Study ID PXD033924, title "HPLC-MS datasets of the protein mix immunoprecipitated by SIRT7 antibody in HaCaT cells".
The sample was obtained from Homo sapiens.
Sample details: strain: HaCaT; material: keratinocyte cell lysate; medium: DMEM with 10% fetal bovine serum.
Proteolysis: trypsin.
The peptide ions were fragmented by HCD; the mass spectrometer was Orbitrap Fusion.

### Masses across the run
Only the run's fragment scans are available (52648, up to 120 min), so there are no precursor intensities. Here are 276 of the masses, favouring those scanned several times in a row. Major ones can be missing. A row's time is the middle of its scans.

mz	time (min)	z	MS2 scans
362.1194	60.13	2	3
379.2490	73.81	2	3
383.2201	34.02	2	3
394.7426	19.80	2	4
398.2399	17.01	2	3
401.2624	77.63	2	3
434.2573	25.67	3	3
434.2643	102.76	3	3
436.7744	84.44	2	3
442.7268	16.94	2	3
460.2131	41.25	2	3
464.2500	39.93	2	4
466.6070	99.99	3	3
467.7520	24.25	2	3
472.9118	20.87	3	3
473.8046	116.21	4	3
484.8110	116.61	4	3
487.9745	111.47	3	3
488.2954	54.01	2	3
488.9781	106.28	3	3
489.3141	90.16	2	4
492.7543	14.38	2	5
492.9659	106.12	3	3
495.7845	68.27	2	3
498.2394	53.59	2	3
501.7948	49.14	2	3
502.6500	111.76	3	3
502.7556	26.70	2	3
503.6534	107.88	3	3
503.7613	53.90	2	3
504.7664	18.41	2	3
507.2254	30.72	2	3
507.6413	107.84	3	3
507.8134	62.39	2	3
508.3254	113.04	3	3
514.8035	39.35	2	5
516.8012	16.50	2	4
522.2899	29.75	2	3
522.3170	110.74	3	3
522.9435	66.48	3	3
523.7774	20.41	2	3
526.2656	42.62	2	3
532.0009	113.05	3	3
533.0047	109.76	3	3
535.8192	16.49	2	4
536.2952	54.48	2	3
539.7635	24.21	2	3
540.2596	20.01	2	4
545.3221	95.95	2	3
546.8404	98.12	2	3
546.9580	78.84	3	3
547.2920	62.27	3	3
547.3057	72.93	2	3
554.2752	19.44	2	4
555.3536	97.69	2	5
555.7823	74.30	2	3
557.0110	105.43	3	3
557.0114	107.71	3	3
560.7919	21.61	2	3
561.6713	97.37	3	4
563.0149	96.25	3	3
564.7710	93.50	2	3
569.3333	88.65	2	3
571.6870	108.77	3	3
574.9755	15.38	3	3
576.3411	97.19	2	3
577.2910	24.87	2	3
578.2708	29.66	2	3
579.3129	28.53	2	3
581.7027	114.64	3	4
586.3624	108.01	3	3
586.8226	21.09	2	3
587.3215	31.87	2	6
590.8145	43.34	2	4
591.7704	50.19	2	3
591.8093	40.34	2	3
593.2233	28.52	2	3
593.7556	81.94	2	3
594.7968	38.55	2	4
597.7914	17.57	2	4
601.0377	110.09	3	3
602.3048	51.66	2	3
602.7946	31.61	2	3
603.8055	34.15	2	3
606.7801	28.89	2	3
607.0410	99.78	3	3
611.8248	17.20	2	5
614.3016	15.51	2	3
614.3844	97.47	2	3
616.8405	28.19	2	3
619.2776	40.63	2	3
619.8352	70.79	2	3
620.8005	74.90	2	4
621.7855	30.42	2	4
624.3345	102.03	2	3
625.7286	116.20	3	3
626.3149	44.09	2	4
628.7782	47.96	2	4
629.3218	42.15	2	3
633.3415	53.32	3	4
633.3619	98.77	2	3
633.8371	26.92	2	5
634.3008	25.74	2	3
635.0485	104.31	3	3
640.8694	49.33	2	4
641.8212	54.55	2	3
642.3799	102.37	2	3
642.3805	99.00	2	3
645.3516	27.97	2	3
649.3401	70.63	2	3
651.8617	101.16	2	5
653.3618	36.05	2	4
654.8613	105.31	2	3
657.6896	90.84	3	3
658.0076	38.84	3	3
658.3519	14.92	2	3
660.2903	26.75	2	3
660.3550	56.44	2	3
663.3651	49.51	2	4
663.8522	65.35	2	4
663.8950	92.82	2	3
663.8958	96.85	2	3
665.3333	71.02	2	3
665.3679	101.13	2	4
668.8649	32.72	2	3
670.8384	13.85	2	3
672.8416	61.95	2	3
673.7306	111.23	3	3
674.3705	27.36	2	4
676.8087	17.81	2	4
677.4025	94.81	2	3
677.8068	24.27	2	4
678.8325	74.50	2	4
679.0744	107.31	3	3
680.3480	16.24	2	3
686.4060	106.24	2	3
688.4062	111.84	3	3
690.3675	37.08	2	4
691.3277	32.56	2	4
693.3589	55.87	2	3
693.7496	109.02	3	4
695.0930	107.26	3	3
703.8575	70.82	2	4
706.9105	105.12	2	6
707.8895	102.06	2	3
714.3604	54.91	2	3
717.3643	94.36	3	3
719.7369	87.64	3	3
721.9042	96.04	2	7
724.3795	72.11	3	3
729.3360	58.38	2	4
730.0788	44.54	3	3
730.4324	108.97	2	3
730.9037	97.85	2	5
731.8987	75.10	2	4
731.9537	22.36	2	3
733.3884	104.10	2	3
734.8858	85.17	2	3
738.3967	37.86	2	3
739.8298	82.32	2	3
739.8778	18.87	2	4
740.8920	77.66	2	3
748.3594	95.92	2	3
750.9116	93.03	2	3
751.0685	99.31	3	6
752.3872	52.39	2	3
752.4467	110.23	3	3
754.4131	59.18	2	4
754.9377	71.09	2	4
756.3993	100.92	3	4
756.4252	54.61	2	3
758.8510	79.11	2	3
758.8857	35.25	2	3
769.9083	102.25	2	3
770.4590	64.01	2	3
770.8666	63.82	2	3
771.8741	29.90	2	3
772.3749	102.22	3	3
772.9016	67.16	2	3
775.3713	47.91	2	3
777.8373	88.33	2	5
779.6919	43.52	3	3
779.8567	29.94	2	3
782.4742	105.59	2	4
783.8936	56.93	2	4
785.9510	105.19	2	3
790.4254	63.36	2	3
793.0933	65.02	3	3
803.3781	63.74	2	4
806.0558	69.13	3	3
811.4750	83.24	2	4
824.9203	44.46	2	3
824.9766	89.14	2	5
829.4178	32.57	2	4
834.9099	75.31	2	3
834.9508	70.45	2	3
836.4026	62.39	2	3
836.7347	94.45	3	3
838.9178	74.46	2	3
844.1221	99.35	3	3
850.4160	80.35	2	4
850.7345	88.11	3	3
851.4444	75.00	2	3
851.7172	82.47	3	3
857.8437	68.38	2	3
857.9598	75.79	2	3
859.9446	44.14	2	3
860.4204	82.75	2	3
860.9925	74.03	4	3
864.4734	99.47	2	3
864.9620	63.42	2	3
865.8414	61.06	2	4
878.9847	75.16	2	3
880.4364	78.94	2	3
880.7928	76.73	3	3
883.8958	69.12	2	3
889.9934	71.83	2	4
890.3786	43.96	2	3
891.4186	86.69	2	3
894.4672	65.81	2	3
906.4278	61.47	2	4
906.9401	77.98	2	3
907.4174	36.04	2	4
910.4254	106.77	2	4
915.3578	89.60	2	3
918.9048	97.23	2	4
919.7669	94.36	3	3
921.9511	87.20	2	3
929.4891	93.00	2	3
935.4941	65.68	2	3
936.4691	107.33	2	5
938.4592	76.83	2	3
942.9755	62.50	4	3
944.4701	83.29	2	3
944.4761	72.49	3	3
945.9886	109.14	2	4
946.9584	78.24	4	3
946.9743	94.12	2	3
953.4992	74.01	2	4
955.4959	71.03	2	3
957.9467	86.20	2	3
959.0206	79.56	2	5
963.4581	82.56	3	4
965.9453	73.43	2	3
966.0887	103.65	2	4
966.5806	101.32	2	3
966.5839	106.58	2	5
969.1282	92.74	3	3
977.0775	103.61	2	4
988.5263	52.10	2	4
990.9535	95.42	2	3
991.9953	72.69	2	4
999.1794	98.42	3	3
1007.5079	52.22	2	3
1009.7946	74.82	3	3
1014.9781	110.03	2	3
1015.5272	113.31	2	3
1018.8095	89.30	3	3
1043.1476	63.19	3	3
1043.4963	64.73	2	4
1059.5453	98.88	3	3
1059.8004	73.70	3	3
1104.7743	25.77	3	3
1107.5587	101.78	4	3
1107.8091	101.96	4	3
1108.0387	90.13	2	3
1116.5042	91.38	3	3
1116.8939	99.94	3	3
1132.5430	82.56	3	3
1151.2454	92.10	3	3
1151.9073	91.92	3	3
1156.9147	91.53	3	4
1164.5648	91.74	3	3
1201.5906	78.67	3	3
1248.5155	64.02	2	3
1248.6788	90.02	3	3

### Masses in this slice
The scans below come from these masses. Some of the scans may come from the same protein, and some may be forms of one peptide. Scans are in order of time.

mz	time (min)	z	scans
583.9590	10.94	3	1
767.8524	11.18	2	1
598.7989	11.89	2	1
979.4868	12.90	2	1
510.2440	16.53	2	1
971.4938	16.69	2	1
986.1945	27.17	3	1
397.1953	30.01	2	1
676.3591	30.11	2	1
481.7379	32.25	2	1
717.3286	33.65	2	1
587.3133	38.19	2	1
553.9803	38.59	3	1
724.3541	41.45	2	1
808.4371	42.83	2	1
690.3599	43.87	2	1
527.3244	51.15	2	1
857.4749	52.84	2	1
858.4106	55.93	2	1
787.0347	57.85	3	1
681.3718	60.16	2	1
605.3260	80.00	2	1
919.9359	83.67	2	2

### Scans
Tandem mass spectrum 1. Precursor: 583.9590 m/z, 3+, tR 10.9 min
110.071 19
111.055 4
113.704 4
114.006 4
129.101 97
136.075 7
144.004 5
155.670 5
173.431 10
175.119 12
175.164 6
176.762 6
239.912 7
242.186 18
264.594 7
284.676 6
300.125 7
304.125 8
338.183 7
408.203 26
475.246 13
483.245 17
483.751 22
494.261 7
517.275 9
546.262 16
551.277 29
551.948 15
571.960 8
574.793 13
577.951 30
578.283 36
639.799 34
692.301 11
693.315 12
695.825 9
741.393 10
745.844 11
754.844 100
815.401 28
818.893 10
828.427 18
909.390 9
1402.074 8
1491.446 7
Fragment assignments:
y1 +R 175.119
y6 578.283
y7 +D 693.315
y9 +TD 909.390
y13++ 639.799
y15++ +TE 754.844
y16++ +K 818.893
y16+++ 546.262
b2 +LK 242.186
y15-H2O++ 745.844
precursor-H2O+++ 577.951
First choice: LKTEGPSKTDDSTSGAR
Posterior probability: 0.90
Also possible: none close
Source protein: Zinc finger CCCH domain-containing protein 11A (ZC3H11A, O75152) (or a close relative)

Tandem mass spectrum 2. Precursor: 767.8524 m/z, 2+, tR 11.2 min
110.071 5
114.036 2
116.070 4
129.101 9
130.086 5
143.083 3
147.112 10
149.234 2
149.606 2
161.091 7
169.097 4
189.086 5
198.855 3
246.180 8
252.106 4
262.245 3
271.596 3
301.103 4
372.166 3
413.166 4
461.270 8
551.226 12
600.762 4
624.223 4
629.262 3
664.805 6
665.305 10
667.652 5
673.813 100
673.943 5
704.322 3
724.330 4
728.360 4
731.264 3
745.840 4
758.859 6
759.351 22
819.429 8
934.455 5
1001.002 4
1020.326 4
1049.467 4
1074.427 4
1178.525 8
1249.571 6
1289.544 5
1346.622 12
Fragment assignments:
y1 +K 147.112
y2 +V 246.180
y4 +SQ 461.270
y7 +SRD 819.429
y8 +D 934.455
y10 +ED 1178.525
y11 +A 1249.571
y12 +P 1346.622
y12++ 673.813
y13++ +T 724.330
b2 +ST 189.086
b10 1074.427
y1-H2O 129.101
y1-NH3 130.086
y12-H2O++ 664.805
y12-NH3++ 665.305
a2 161.091
PA internal 169.097
PAED internal 413.166
First choice: STPAEDDSRDSQVK
Posterior probability: 0.99
Also possible: none close
Source protein: LIM domain and actin-binding protein 1 (LIMA1, Q9UHB6)

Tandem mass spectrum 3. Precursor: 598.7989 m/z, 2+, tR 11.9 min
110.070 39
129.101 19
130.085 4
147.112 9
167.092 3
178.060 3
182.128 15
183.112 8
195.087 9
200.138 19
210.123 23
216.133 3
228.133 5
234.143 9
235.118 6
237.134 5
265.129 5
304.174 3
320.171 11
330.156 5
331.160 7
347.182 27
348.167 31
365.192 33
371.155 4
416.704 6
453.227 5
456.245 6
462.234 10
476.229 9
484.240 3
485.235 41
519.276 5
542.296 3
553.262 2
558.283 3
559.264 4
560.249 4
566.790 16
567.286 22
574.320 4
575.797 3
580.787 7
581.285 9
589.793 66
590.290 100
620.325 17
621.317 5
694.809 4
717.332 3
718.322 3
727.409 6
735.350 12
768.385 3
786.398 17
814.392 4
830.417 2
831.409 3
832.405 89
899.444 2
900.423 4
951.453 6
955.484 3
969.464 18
Fragment assignments:
y1 +K 147.112
y2 +S 234.143
y5 +GIS[Formyl] 519.276
y6 +T 620.325
y8 +PD 832.405
y8++ 416.704
y9 +H 969.464
y9++ 485.235
b2 +QV 228.133
b3 +H 365.192
b7 735.350
y1-H2O 129.101
y1-NH3 130.085
y2-H2O 216.133
y3-H2O 331.160
y8-H2O 814.392
y9-H2O 951.453
y9-H2O++ 476.229
b2-H2O 210.123
b3-H2O 347.182
b3-NH3 348.167
b5-H2O 559.264
b5-NH3 560.249
b7-H2O 717.332
b7-NH3 718.322
b8-H2O 830.417
b8-NH3 831.409
a2 200.138
precursor-H2O++ 589.793
precursor-NH3++ 590.290
HP internal 235.118
VH internal 237.134
PDTG internal 371.155
PDTGI internal 484.240
immonium H 110.070
First choice: QVHPDTGIS[Formyl]SK
Posterior probability: 0.90
Also possible: none close
Source protein: Histone H2B type 1-H (H2BC9, Q93079) (or a close relative)

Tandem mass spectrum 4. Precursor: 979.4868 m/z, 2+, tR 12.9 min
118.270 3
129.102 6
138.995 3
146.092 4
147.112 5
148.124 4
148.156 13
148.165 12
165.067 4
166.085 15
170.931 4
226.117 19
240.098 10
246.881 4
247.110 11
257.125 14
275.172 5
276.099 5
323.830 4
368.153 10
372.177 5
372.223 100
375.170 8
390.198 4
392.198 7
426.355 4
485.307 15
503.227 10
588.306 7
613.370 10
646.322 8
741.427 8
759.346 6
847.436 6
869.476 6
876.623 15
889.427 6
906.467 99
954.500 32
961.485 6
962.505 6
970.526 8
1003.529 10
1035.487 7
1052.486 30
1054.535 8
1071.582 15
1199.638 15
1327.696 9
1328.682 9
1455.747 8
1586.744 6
Fragment assignments:
y1 +K 147.112
y2 +Q 275.172
y3 +P 372.223
y4 +L 485.307
y5 +Q 613.370
y6 +Q 741.427
y7 +Q 869.476
y8 +T 970.526
y9 +T 1071.582
y10 +Q 1199.638
y11 +Q 1327.696
y12 +Q 1455.747
b2 +VM[Oxidation] 247.110
b3 +Q 375.170
b4 +Q 503.227
b6 +QQ 759.346
b13 1586.744
y1-H2O 129.102
y9-NH3 1054.535
y14-H2O++ 847.436
First choice: VM[Oxidation]QQQQQTTQQQLPQK
Posterior probability: 0.99
Also possible: none close
Source protein: Splicing factor 3A subunit 1 (SF3A1, Q15459)

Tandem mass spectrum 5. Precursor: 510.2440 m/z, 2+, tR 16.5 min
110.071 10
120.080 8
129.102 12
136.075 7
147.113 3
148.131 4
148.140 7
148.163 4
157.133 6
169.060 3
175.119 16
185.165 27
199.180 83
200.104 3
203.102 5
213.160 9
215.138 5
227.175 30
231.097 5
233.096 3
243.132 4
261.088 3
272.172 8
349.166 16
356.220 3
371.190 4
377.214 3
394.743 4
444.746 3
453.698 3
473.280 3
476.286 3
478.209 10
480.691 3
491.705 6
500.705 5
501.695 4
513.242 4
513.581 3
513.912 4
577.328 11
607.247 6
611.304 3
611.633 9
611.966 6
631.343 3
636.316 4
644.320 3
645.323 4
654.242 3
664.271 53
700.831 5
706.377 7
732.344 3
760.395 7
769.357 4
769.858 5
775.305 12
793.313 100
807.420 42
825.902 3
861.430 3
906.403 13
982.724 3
Fragment assignments:
y1 +R 175.119
y2 +C[+71.0371] 349.166
y3 +E 478.209
y4 +E 607.247
y5 +G 664.271
y6 +E 793.313
y7 +L 906.403
y7++ 453.698
b2 +LL 227.175
b3 +E 356.220
y6-H2O 775.305
a2 199.180
LE-CO internal 215.138
LE internal 243.132
First choice: LLEGEEC[+71.0371]R
Posterior probability: 0.90
Also possible: none close
Source protein: Keratin, type II cytoskeletal 5 (KRT5, P13647) (or a close relative)
Another precursor seems to contribute: IVTETVTTR/2 at m/z 510.29, with b2 213.160, y3 377.214, y5 577.328, y6 706.377, y7 807.420

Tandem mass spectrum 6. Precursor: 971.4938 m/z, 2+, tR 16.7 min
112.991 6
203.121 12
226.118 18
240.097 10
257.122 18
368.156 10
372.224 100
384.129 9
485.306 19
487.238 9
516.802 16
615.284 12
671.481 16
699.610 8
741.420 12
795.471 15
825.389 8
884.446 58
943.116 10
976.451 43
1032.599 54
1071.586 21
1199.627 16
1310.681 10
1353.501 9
Against scan 4, the neutral mass is about 15.99 Da lighter. The peaks in common include scan 4's y3, y4, y6, y9 and y10. Moved by the same mass: that scan's b4 to 487.238.
Fragment assignments:
y3 +PQK 372.224
y4 +L 485.306
y6 +QQ 741.420
y9 +TTQ 1071.586
y10 +Q 1199.627
b4 487.238
b5 +Q 615.284
y11-NH3 1310.681
a2 203.121
PQ internal 226.118
QQ internal 257.122
First choice: VMQQQQQTTQQQLPQK
Posterior probability: 0.90
Also possible: none close
Source protein: Splicing factor 3A subunit 1 (SF3A1, Q15459)

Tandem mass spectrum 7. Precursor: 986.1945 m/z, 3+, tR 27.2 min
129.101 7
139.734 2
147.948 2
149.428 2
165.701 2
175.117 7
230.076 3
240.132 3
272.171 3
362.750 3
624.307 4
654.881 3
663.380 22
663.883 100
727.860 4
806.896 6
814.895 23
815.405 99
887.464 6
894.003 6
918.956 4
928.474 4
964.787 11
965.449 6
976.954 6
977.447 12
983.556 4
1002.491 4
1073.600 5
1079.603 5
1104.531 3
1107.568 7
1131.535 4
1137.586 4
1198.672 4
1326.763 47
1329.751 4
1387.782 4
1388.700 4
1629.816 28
Fragment assignments: none made
First choice: unassigned

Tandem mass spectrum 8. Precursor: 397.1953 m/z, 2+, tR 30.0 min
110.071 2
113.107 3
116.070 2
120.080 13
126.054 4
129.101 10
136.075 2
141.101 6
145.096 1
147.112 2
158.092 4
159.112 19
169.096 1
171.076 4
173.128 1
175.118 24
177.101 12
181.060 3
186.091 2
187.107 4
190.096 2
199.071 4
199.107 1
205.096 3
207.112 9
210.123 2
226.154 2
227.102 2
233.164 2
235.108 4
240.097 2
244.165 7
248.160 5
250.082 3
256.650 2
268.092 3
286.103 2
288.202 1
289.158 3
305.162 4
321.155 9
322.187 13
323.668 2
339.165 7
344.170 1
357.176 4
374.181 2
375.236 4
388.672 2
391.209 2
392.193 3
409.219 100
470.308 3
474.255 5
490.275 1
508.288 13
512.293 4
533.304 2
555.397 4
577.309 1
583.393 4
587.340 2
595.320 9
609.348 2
Fragment assignments:
y1 +R 175.118
y2 +F 322.187
y3 +S 409.219
y4 +V 508.288
y5 +S 595.320
b2 +[Gln->pyro-Glu]-QS 199.071
b3 +S 286.103
y1-NH3 158.092
y2-NH3 305.162
y3-H2O 391.209
y3-NH3 392.193
y4-H2O 490.275
y5-H2O 577.309
y5-H2O++ 289.158
b2-H2O 181.060
b3-H2O 268.092
a2 171.076
SV-CO internal 159.112
SV-H2O internal 169.096
SV internal 187.107
SF-CO internal 207.112
SF internal 235.108
immonium F 120.080
First choice: [Gln->pyro-Glu]-QSSVSFR
Posterior probability: 0.99
Also possible: none close
Source protein: Keratin, type II cytoskeletal 5 (KRT5, P13647) (or a close relative)
Another precursor seems to contribute: VRLTLPHSIR/3 at m/z 397.92, with y2 288.202, y3 375.236, b4 470.308, y4 512.293, b5 583.393, y5 609.348

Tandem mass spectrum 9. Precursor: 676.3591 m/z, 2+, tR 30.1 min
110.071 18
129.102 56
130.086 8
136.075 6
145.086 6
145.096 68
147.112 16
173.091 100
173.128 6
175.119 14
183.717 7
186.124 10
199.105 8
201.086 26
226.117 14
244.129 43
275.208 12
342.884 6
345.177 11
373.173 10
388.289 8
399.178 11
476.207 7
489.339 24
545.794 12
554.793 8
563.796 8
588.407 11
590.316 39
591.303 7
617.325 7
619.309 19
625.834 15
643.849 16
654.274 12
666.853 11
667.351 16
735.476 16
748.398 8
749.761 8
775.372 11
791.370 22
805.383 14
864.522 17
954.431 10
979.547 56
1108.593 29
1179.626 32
Fragment assignments:
y1 +K 147.112
y2 +K 275.208
y3 +L 388.289
y4 +T 489.339
y5 +V 588.407
y6 +F 735.476
y7 +E 864.522
y8 +N[Deamidated] 979.547
y9 +E 1108.593
y9++ 554.793
y10 +A 1179.626
y10++ 590.316
y11++ +A 625.834
b2 +TA 173.091
b3 +A 244.129
b4 +E 373.173
y1-H2O 129.102
y1-NH3 130.086
y9-H2O++ 545.794
y11-NH3++ 617.325
b3-H2O 226.117
a2 145.096
a4 345.177
precursor-H2O++ 667.351
AE internal 201.086
First choice: TAAEN[Deamidated]EFVTLKK
Posterior probability: 0.99
Also possible: none close
Source protein: Keratin, type II cytoskeletal 6A (KRT6A, P02538) (or a close relative)

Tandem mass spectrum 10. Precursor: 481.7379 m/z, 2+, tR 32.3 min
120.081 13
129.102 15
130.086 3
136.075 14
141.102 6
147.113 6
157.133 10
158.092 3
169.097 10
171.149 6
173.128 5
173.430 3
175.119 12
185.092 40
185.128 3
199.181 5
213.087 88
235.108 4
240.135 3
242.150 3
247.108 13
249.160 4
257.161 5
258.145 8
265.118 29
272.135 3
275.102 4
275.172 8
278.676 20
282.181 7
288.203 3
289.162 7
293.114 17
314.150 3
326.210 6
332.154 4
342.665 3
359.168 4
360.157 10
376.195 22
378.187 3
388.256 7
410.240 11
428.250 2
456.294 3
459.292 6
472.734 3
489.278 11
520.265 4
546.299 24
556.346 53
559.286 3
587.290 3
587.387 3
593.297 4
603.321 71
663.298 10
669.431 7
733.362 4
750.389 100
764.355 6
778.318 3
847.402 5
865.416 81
Fragment assignments:
y1 +R 175.119
y3 +GG 289.162
y4 +S 376.195
y5 +L 489.278
y6 +G 546.299
y7 +G 603.321
y8 +F 750.389
y9 +D 865.416
b2 +PD 213.087
b3 +F 360.157
y1-NH3 158.092
y3-NH3 272.135
y4-NH3 359.168
y8-NH3 733.362
y9-H2O 847.402
a2 185.092
precursor-H2O++ 472.734
GLS-H2O internal 240.135
GLS internal 258.145
immonium F 120.081
First choice: PDFGGLSGGR
Posterior probability: 0.99
Also possible: none close
Source protein: RNA cytidine acetyltransferase (NAT10, Q9H0A0)

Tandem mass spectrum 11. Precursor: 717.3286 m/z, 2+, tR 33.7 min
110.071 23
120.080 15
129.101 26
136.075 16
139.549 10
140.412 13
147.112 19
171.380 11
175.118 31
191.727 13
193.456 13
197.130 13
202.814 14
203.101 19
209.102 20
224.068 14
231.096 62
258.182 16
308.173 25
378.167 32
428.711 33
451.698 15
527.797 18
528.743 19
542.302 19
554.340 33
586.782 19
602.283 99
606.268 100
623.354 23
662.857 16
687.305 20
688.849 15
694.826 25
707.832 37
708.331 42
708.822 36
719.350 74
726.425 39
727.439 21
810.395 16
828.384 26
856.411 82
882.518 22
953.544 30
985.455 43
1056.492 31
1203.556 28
Fragment assignments:
y1 +R 175.118
y5 606.268
y6 +L 719.350
y7 +H 856.411
y7++ 428.711
y8 +E 985.455
y9 +A 1056.492
y9++ 528.743
y10 +F 1203.556
y10++ 602.283
b2 +TE 231.096
b3 +F 378.167
b7 828.384
a2 203.101
precursor-H2O++ 708.331
precursor-NH3++ 708.822
HLG internal 308.173
immonium H 110.071
immonium F 120.080
First choice: TEFAEHLGEMNR
Posterior probability: 0.99
Also possible: none close
Source protein: Nesprin-2 (SYNE2, Q8WXH0)

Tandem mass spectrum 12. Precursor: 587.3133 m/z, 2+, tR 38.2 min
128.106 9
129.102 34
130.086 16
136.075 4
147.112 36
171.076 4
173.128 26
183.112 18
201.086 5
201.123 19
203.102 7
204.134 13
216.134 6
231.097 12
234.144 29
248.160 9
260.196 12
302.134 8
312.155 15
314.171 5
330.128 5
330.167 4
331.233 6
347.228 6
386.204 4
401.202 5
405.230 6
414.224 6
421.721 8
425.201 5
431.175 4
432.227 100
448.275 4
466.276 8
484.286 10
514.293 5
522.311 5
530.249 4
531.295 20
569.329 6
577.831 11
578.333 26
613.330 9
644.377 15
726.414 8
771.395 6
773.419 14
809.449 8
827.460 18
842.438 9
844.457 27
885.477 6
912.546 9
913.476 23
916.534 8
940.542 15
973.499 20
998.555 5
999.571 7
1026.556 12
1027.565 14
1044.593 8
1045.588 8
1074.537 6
Fragment assignments:
y1 +K 147.112
y2 +G 204.134
y4 +PM 432.227
y5 +V 531.295
y6 +I 644.377
y7 +E 773.419
y8 +A 844.457
y9 +E 973.499
b2 +VT 201.123
b3 +E 330.167
b4 +A 401.202
b5 +E 530.249
y1-H2O 129.102
y1-NH3 130.086
b2-H2O 183.112
b3-H2O 312.155
a2 173.128
EA internal 201.086
TE-CO internal 203.102
TE internal 231.097
TEA internal 302.134
AEI internal 314.171
EAE internal 330.128
TEAE internal 431.175
First choice: VTEAEIVPMGK
Posterior probability: 0.99
Also possible: none close
Source protein: Filamin-B (FLNB, O75369)
Another precursor seems to contribute: RVLDELTLSK/2 at m/z 587.35, with y2 234.144, y3 347.228, y4 448.275, b4 484.286, b5 613.330, b6 726.414, b7 827.460, b8 940.542

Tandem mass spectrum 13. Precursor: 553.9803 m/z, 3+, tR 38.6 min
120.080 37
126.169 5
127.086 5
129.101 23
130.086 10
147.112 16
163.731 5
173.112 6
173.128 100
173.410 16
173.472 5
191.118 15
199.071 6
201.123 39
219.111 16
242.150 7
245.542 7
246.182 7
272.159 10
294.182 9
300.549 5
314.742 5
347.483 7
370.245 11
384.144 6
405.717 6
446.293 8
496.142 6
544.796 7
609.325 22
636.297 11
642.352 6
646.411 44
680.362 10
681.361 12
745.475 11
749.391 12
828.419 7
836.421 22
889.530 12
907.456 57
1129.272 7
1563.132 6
Fragment assignments:
y1 +K 147.112
y2 +V 246.182
y4 +SL 446.293
y6 +SL 646.411
y7 +V 745.475
y9 +GS 889.530
b3 +KQL 370.245
b6 +GQS 642.352
b8 +EG 828.419
y1-H2O 129.101
y1-NH3 130.086
y11-NH3++ 544.796
b2-H2O++ 120.080
First choice: KQLGQSEGSVSLSLVK
Posterior probability: 0.99
Also possible: none close
Source protein: RNA exonuclease 4 (REXO4, Q9GZR2)

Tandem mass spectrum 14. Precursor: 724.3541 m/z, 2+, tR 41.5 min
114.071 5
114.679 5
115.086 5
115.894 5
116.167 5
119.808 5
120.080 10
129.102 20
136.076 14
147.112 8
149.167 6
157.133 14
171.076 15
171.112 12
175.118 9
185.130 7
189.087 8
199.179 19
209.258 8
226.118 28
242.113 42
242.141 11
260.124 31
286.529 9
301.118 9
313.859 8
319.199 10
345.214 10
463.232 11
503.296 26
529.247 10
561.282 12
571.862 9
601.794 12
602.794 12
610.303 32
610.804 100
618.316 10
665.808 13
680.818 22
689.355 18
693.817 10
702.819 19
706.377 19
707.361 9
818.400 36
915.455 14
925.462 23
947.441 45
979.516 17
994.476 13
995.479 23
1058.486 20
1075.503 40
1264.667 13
Fragment assignments:
y1 +R 175.118
y4 +SIQ 503.296
y5 +D 618.316
y6 +A 689.355
y7 +E 818.400
y8 +E 947.441
y9 +Q 1075.503
b2 +TS 189.087
b3 +A 260.124
y9-H2O++ 529.247
b2-H2O 171.076
b3-H2O 242.113
First choice: TSALQEEADSIQR
Posterior probability: 0.99
Also possible: none close
Source protein: Nesprin-2 (SYNE2, Q8WXH0)

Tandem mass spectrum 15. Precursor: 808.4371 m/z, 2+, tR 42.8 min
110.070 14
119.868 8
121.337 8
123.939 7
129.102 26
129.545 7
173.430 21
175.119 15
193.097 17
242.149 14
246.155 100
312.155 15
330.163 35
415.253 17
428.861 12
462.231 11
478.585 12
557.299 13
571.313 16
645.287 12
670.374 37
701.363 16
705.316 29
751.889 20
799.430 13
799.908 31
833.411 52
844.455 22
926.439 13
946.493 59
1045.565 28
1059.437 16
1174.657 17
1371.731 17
Fragment assignments:
y1 +R 175.119
y2 +A 246.155
y4 +TD 462.231
y6 +NE 705.316
y7 +K 833.411
y8 +I 946.493
y9 +V 1045.565
y12++ +DLQ 701.363
y13++ +T 751.889
b3 +LTD 330.163
b5 +LQ 571.313
b6 +V 670.374
b3-H2O 312.155
precursor-H2O++ 799.430
LQ internal 242.149
First choice: LTDLQVIKNETDAR
Posterior probability: 0.99
Also possible: none close
Source protein: Nesprin-2 (SYNE2, Q8WXH0)

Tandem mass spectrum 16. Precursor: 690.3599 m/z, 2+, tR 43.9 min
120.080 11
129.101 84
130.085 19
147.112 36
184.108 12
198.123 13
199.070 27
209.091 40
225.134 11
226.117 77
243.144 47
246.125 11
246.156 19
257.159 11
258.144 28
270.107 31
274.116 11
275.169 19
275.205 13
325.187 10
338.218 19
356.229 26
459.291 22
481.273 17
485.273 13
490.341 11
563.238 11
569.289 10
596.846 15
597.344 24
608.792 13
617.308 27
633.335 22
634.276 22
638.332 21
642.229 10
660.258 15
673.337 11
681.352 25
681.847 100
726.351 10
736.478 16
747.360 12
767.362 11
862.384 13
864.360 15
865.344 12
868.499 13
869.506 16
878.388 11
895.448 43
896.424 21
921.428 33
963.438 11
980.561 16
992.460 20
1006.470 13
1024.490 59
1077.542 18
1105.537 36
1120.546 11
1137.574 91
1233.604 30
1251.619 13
Fragment assignments:
y1 +K 147.112
y2 +Q 275.169
y4 +AL 459.291
y8 895.448
y9 +E 1024.490
y10 +L 1137.574
y10++ 569.289
y11++ +K 633.335
b2 +NK 243.144
b3 +L 356.229
b4 +E 485.273
b8 921.428
b9 +A 992.460
b10 +L 1105.537
b11 +Q 1233.604
b11++ 617.308
y1-H2O 129.101
y1-NH3 130.085
y2-H2O 257.159
y2-NH3 258.144
y9-H2O 1006.470
y10-NH3 1120.546
b2-H2O 225.134
b2-NH3 226.117
b3-H2O 338.218
b11-NH3++ 608.792
precursor-H2O++ 681.352
precursor-NH3++ 681.847
First choice: NKLEGLEDALQK and a sodium ion in place of a proton (+21.982 Da), position not fixed by the fragments
Posterior probability: 0.90
Also possible: none close
Source protein: Keratin, type II cytoskeletal 6A (KRT6A, P02538) (or a close relative)

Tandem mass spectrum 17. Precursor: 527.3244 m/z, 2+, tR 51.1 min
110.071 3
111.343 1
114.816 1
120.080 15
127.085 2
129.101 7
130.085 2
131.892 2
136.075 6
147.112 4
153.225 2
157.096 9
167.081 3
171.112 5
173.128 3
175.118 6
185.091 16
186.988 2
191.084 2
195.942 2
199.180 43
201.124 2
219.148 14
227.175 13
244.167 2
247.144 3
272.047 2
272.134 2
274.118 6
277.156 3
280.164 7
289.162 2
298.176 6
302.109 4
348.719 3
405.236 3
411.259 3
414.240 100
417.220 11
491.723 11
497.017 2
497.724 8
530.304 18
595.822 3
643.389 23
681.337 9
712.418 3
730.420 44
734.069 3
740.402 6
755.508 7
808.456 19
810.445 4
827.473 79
Fragment assignments:
y1 +R 175.118
y2 +N 289.162
y3 +Q 417.220
y4 +L 530.304
y5 +L 643.389
y6 +S 730.420
y7 +P 827.473
y7++ 414.240
b2 +IL 227.175
b4 +PS 411.259
y2-NH3 272.134
y7-NH3 810.445
y7-H2O++ 405.236
a2 199.180
PS-CO internal 157.096
PS-H2O internal 167.081
SL-CO internal 173.128
PS internal 185.091
SL internal 201.124
LPS-H2O internal 280.164
LPS internal 298.176
First choice: ILPSLLQNR
Posterior probability: 0.99
Also possible: none close
Source protein: Nesprin-2 (SYNE2, Q8WXH0)

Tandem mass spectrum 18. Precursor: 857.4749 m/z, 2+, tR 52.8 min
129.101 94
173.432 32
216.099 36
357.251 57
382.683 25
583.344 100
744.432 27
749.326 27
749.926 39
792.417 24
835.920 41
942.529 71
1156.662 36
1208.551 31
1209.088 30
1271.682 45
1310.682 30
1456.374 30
Fragment assignments:
y3 +PIK 357.251
y5 +PE 583.344
y8 +PYV 942.529
y10 +TL 1156.662
y11 +D 1271.682
y13++ +KV 749.926
b2 +SQ 216.099
y1-H2O 129.101
First choice: SQKVDTLPYVPEPIK
Posterior probability: 0.90
Also possible: none close
Source protein: Protein ELYS (AHCTF1, Q8WYP5)

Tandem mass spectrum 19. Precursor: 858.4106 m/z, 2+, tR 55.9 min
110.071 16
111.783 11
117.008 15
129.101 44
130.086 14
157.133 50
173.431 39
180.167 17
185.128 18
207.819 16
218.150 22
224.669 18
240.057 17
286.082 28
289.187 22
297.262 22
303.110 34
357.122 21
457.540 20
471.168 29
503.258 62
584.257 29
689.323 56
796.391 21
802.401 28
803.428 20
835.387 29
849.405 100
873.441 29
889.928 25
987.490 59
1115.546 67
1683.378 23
Fragment assignments:
y4 503.258
y6 +AD 689.323
y7 +I 802.401
y8 +A 873.441
y9 +N 987.490
y10 +Q 1115.546
b2 +QC[+71.0371] 303.110
b2-NH3 286.082
b3-NH3 357.122
b4-NH3 471.168
b5-NH3 584.257
precursor-H2O++ 849.405
AI-CO internal 157.133
AI internal 185.128
First choice: QC[+71.0371]ANLQNAIADAEQR
Posterior probability: 0.90
Also possible: none close
Source protein: Keratin, type II cytoskeletal 5 (KRT5, P13647) (or a close relative)

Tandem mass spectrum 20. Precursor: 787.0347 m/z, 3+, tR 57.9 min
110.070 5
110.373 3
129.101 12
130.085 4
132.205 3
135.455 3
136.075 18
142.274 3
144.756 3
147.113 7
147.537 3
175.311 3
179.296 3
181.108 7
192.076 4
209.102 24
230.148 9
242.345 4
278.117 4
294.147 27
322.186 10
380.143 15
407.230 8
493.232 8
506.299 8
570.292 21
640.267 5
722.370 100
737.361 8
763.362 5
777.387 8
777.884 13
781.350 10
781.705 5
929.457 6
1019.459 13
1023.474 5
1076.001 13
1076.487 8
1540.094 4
Fragment assignments:
y1 +K 147.113
y17++ 1019.459
y18++ +L 1076.001
b2 +AH 209.102
b3 +L 322.186
b7 781.350
b9 +LE 1023.474
y1-H2O 129.101
y1-NH3 130.085
a2 181.108
immonium H 110.070
First choice: AHLSENELEALEKNDMEQMK
Posterior probability: 0.90
Also possible: none close
Source protein: RNA-binding protein 10 (RBM10, P98175)

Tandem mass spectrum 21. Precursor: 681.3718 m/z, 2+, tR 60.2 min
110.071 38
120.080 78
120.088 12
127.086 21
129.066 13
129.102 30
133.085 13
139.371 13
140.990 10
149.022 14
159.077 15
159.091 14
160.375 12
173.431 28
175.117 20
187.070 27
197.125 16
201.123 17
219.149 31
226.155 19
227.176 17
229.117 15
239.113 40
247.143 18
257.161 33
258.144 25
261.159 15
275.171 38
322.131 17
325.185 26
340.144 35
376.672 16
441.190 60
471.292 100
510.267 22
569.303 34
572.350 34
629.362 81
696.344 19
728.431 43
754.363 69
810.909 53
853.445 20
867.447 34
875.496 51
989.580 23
Fragment assignments: none made
First choice: unknown
Seems to contain ions of: AMHTPKPSVGEEKDIIIFVGTPVQK/4 at m/z 681.12, with y2 275.171, b3 340.144, b4 441.190, y4 471.292, y6 629.362, y7 728.431, y8 875.496

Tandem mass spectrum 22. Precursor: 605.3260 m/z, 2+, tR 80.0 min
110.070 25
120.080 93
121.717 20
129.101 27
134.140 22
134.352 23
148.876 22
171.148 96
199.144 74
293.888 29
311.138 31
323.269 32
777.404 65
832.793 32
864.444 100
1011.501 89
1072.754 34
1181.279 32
Fragment assignments:
y7 777.404
y8 +S 864.444
y9 +F 1011.501
b2 +VV 199.144
a2 171.148
immonium F 120.080
First choice: VVFSGFGPIMR
Posterior probability: 0.90
Also possible: none close
Source protein: Protein AF-17 (MLLT6, P55198)

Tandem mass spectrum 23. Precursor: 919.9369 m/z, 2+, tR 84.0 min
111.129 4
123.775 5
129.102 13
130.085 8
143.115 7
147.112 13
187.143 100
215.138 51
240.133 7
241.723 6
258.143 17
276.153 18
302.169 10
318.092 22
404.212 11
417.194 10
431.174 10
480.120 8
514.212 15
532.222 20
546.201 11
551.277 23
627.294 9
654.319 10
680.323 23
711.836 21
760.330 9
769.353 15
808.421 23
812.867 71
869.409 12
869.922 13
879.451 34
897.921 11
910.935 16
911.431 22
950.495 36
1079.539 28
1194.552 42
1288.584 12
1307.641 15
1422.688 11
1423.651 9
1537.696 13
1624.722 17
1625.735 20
Fragment assignments:
y1 +K 147.112
y2 +E 276.153
y3 +Q 404.212
y4 +F 551.277
y5 +E 680.323
y6 +K 808.421
y7 +A 879.451
y8 +A 950.495
y9 +E 1079.539
y10 +D 1194.552
y11 +L 1307.641
y11++ 654.319
y12++ +D 711.836
y13 +D 1537.696
y13++ 769.353
y14 +S 1624.722
y14++ 812.867
y15++ +L 869.409
b2 +TL 215.138
b3 +S 302.169
b4 +D 417.194
b5 +D 532.222
b7 +LD 760.330
b12 1288.584
y1-H2O 129.102
y1-NH3 130.085
y2-H2O 258.143
b5-H2O 514.212
b6-H2O 627.294
a2 187.143
precursor-H2O++ 910.935
precursor-NH3++ 911.431
SDD internal 318.092
LSDD internal 431.174
y14 13C 1625.735
First choice: TLSDDLDEAAKEFQEK
Posterior probability: 0.99
Also possible: none close
Source protein: RNA cytidine acetyltransferase (NAT10, Q9H0A0)

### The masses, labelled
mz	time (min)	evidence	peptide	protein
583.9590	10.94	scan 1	LKTEGPSKTDDSTSGAR	ZC3H11A (or a close relative)
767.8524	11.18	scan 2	STPAEDDSRDSQVK	LIMA1
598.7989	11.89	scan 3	QVHPDTGIS[Formyl]SK	H2BC9 (or a close relative)
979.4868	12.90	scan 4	VM[Oxidation]QQQQQTTQQQLPQK	SF3A1
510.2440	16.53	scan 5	LLEGEEC[+71.0371]R	KRT5 (or a close relative)
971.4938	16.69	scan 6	VMQQQQQTTQQQLPQK	SF3A1
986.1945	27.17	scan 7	unknown	-
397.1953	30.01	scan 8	[Gln->pyro-Glu]-QSSVSFR	KRT5 (or a close relative)
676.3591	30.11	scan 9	TAAEN[Deamidated]EFVTLKK	KRT6A (or a close relative)
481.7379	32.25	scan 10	PDFGGLSGGR	NAT10
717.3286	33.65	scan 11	TEFAEHLGEMNR	SYNE2
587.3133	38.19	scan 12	VTEAEIVPMGK	FLNB
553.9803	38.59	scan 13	KQLGQSEGSVSLSLVK	REXO4
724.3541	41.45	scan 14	TSALQEEADSIQR	SYNE2
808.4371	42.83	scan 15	LTDLQVIKNETDAR	SYNE2
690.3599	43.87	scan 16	NKLEGLEDALQK with a sodium ion in place of a proton (+21.982 Da); the site is not settled	KRT6A (or a close relative)
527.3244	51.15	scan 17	ILPSLLQNR	SYNE2
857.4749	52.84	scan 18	SQKVDTLPYVPEPIK	AHCTF1
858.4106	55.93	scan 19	QC[+71.0371]ANLQNAIADAEQR	KRT5 (or a close relative)
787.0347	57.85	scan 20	AHLSENELEALEKNDMEQMK	RBM10
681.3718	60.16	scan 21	unknown	-
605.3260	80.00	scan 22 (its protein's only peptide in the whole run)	VVFSGFGPIMR	MLLT6 (rests on one peptide)
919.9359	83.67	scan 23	TLSDDLDEAAKEFQEK	NAT10

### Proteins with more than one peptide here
- Scans 5, 8 and 19: 3 peptides of Keratin, type II cytoskeletal 5 (KRT5, P13647). These scans cover residues 4-10, 406-420 and 473-480 of its 590 residues. 1 of the peptides could also come from a close relative.
- Scans 9 and 16: 2 peptides of Keratin, type II cytoskeletal 6A (KRT6A, P02538). These scans cover residues 261-272 and 425-436 of its 564 residues. Each could also come from a close relative.
- Scans 10 and 23: 2 peptides of RNA cytidine acetyltransferase (NAT10, Q9H0A0). These scans cover residues 616-625 and 932-947 of its 1025 residues.
- Scans 11, 14, 15 and 17: 4 peptides of Nesprin-2 (SYNE2, Q8WXH0). These scans cover residues 1156-1169, 2952-2964, 4800-4808 and 5138-5149 of its 6885 residues.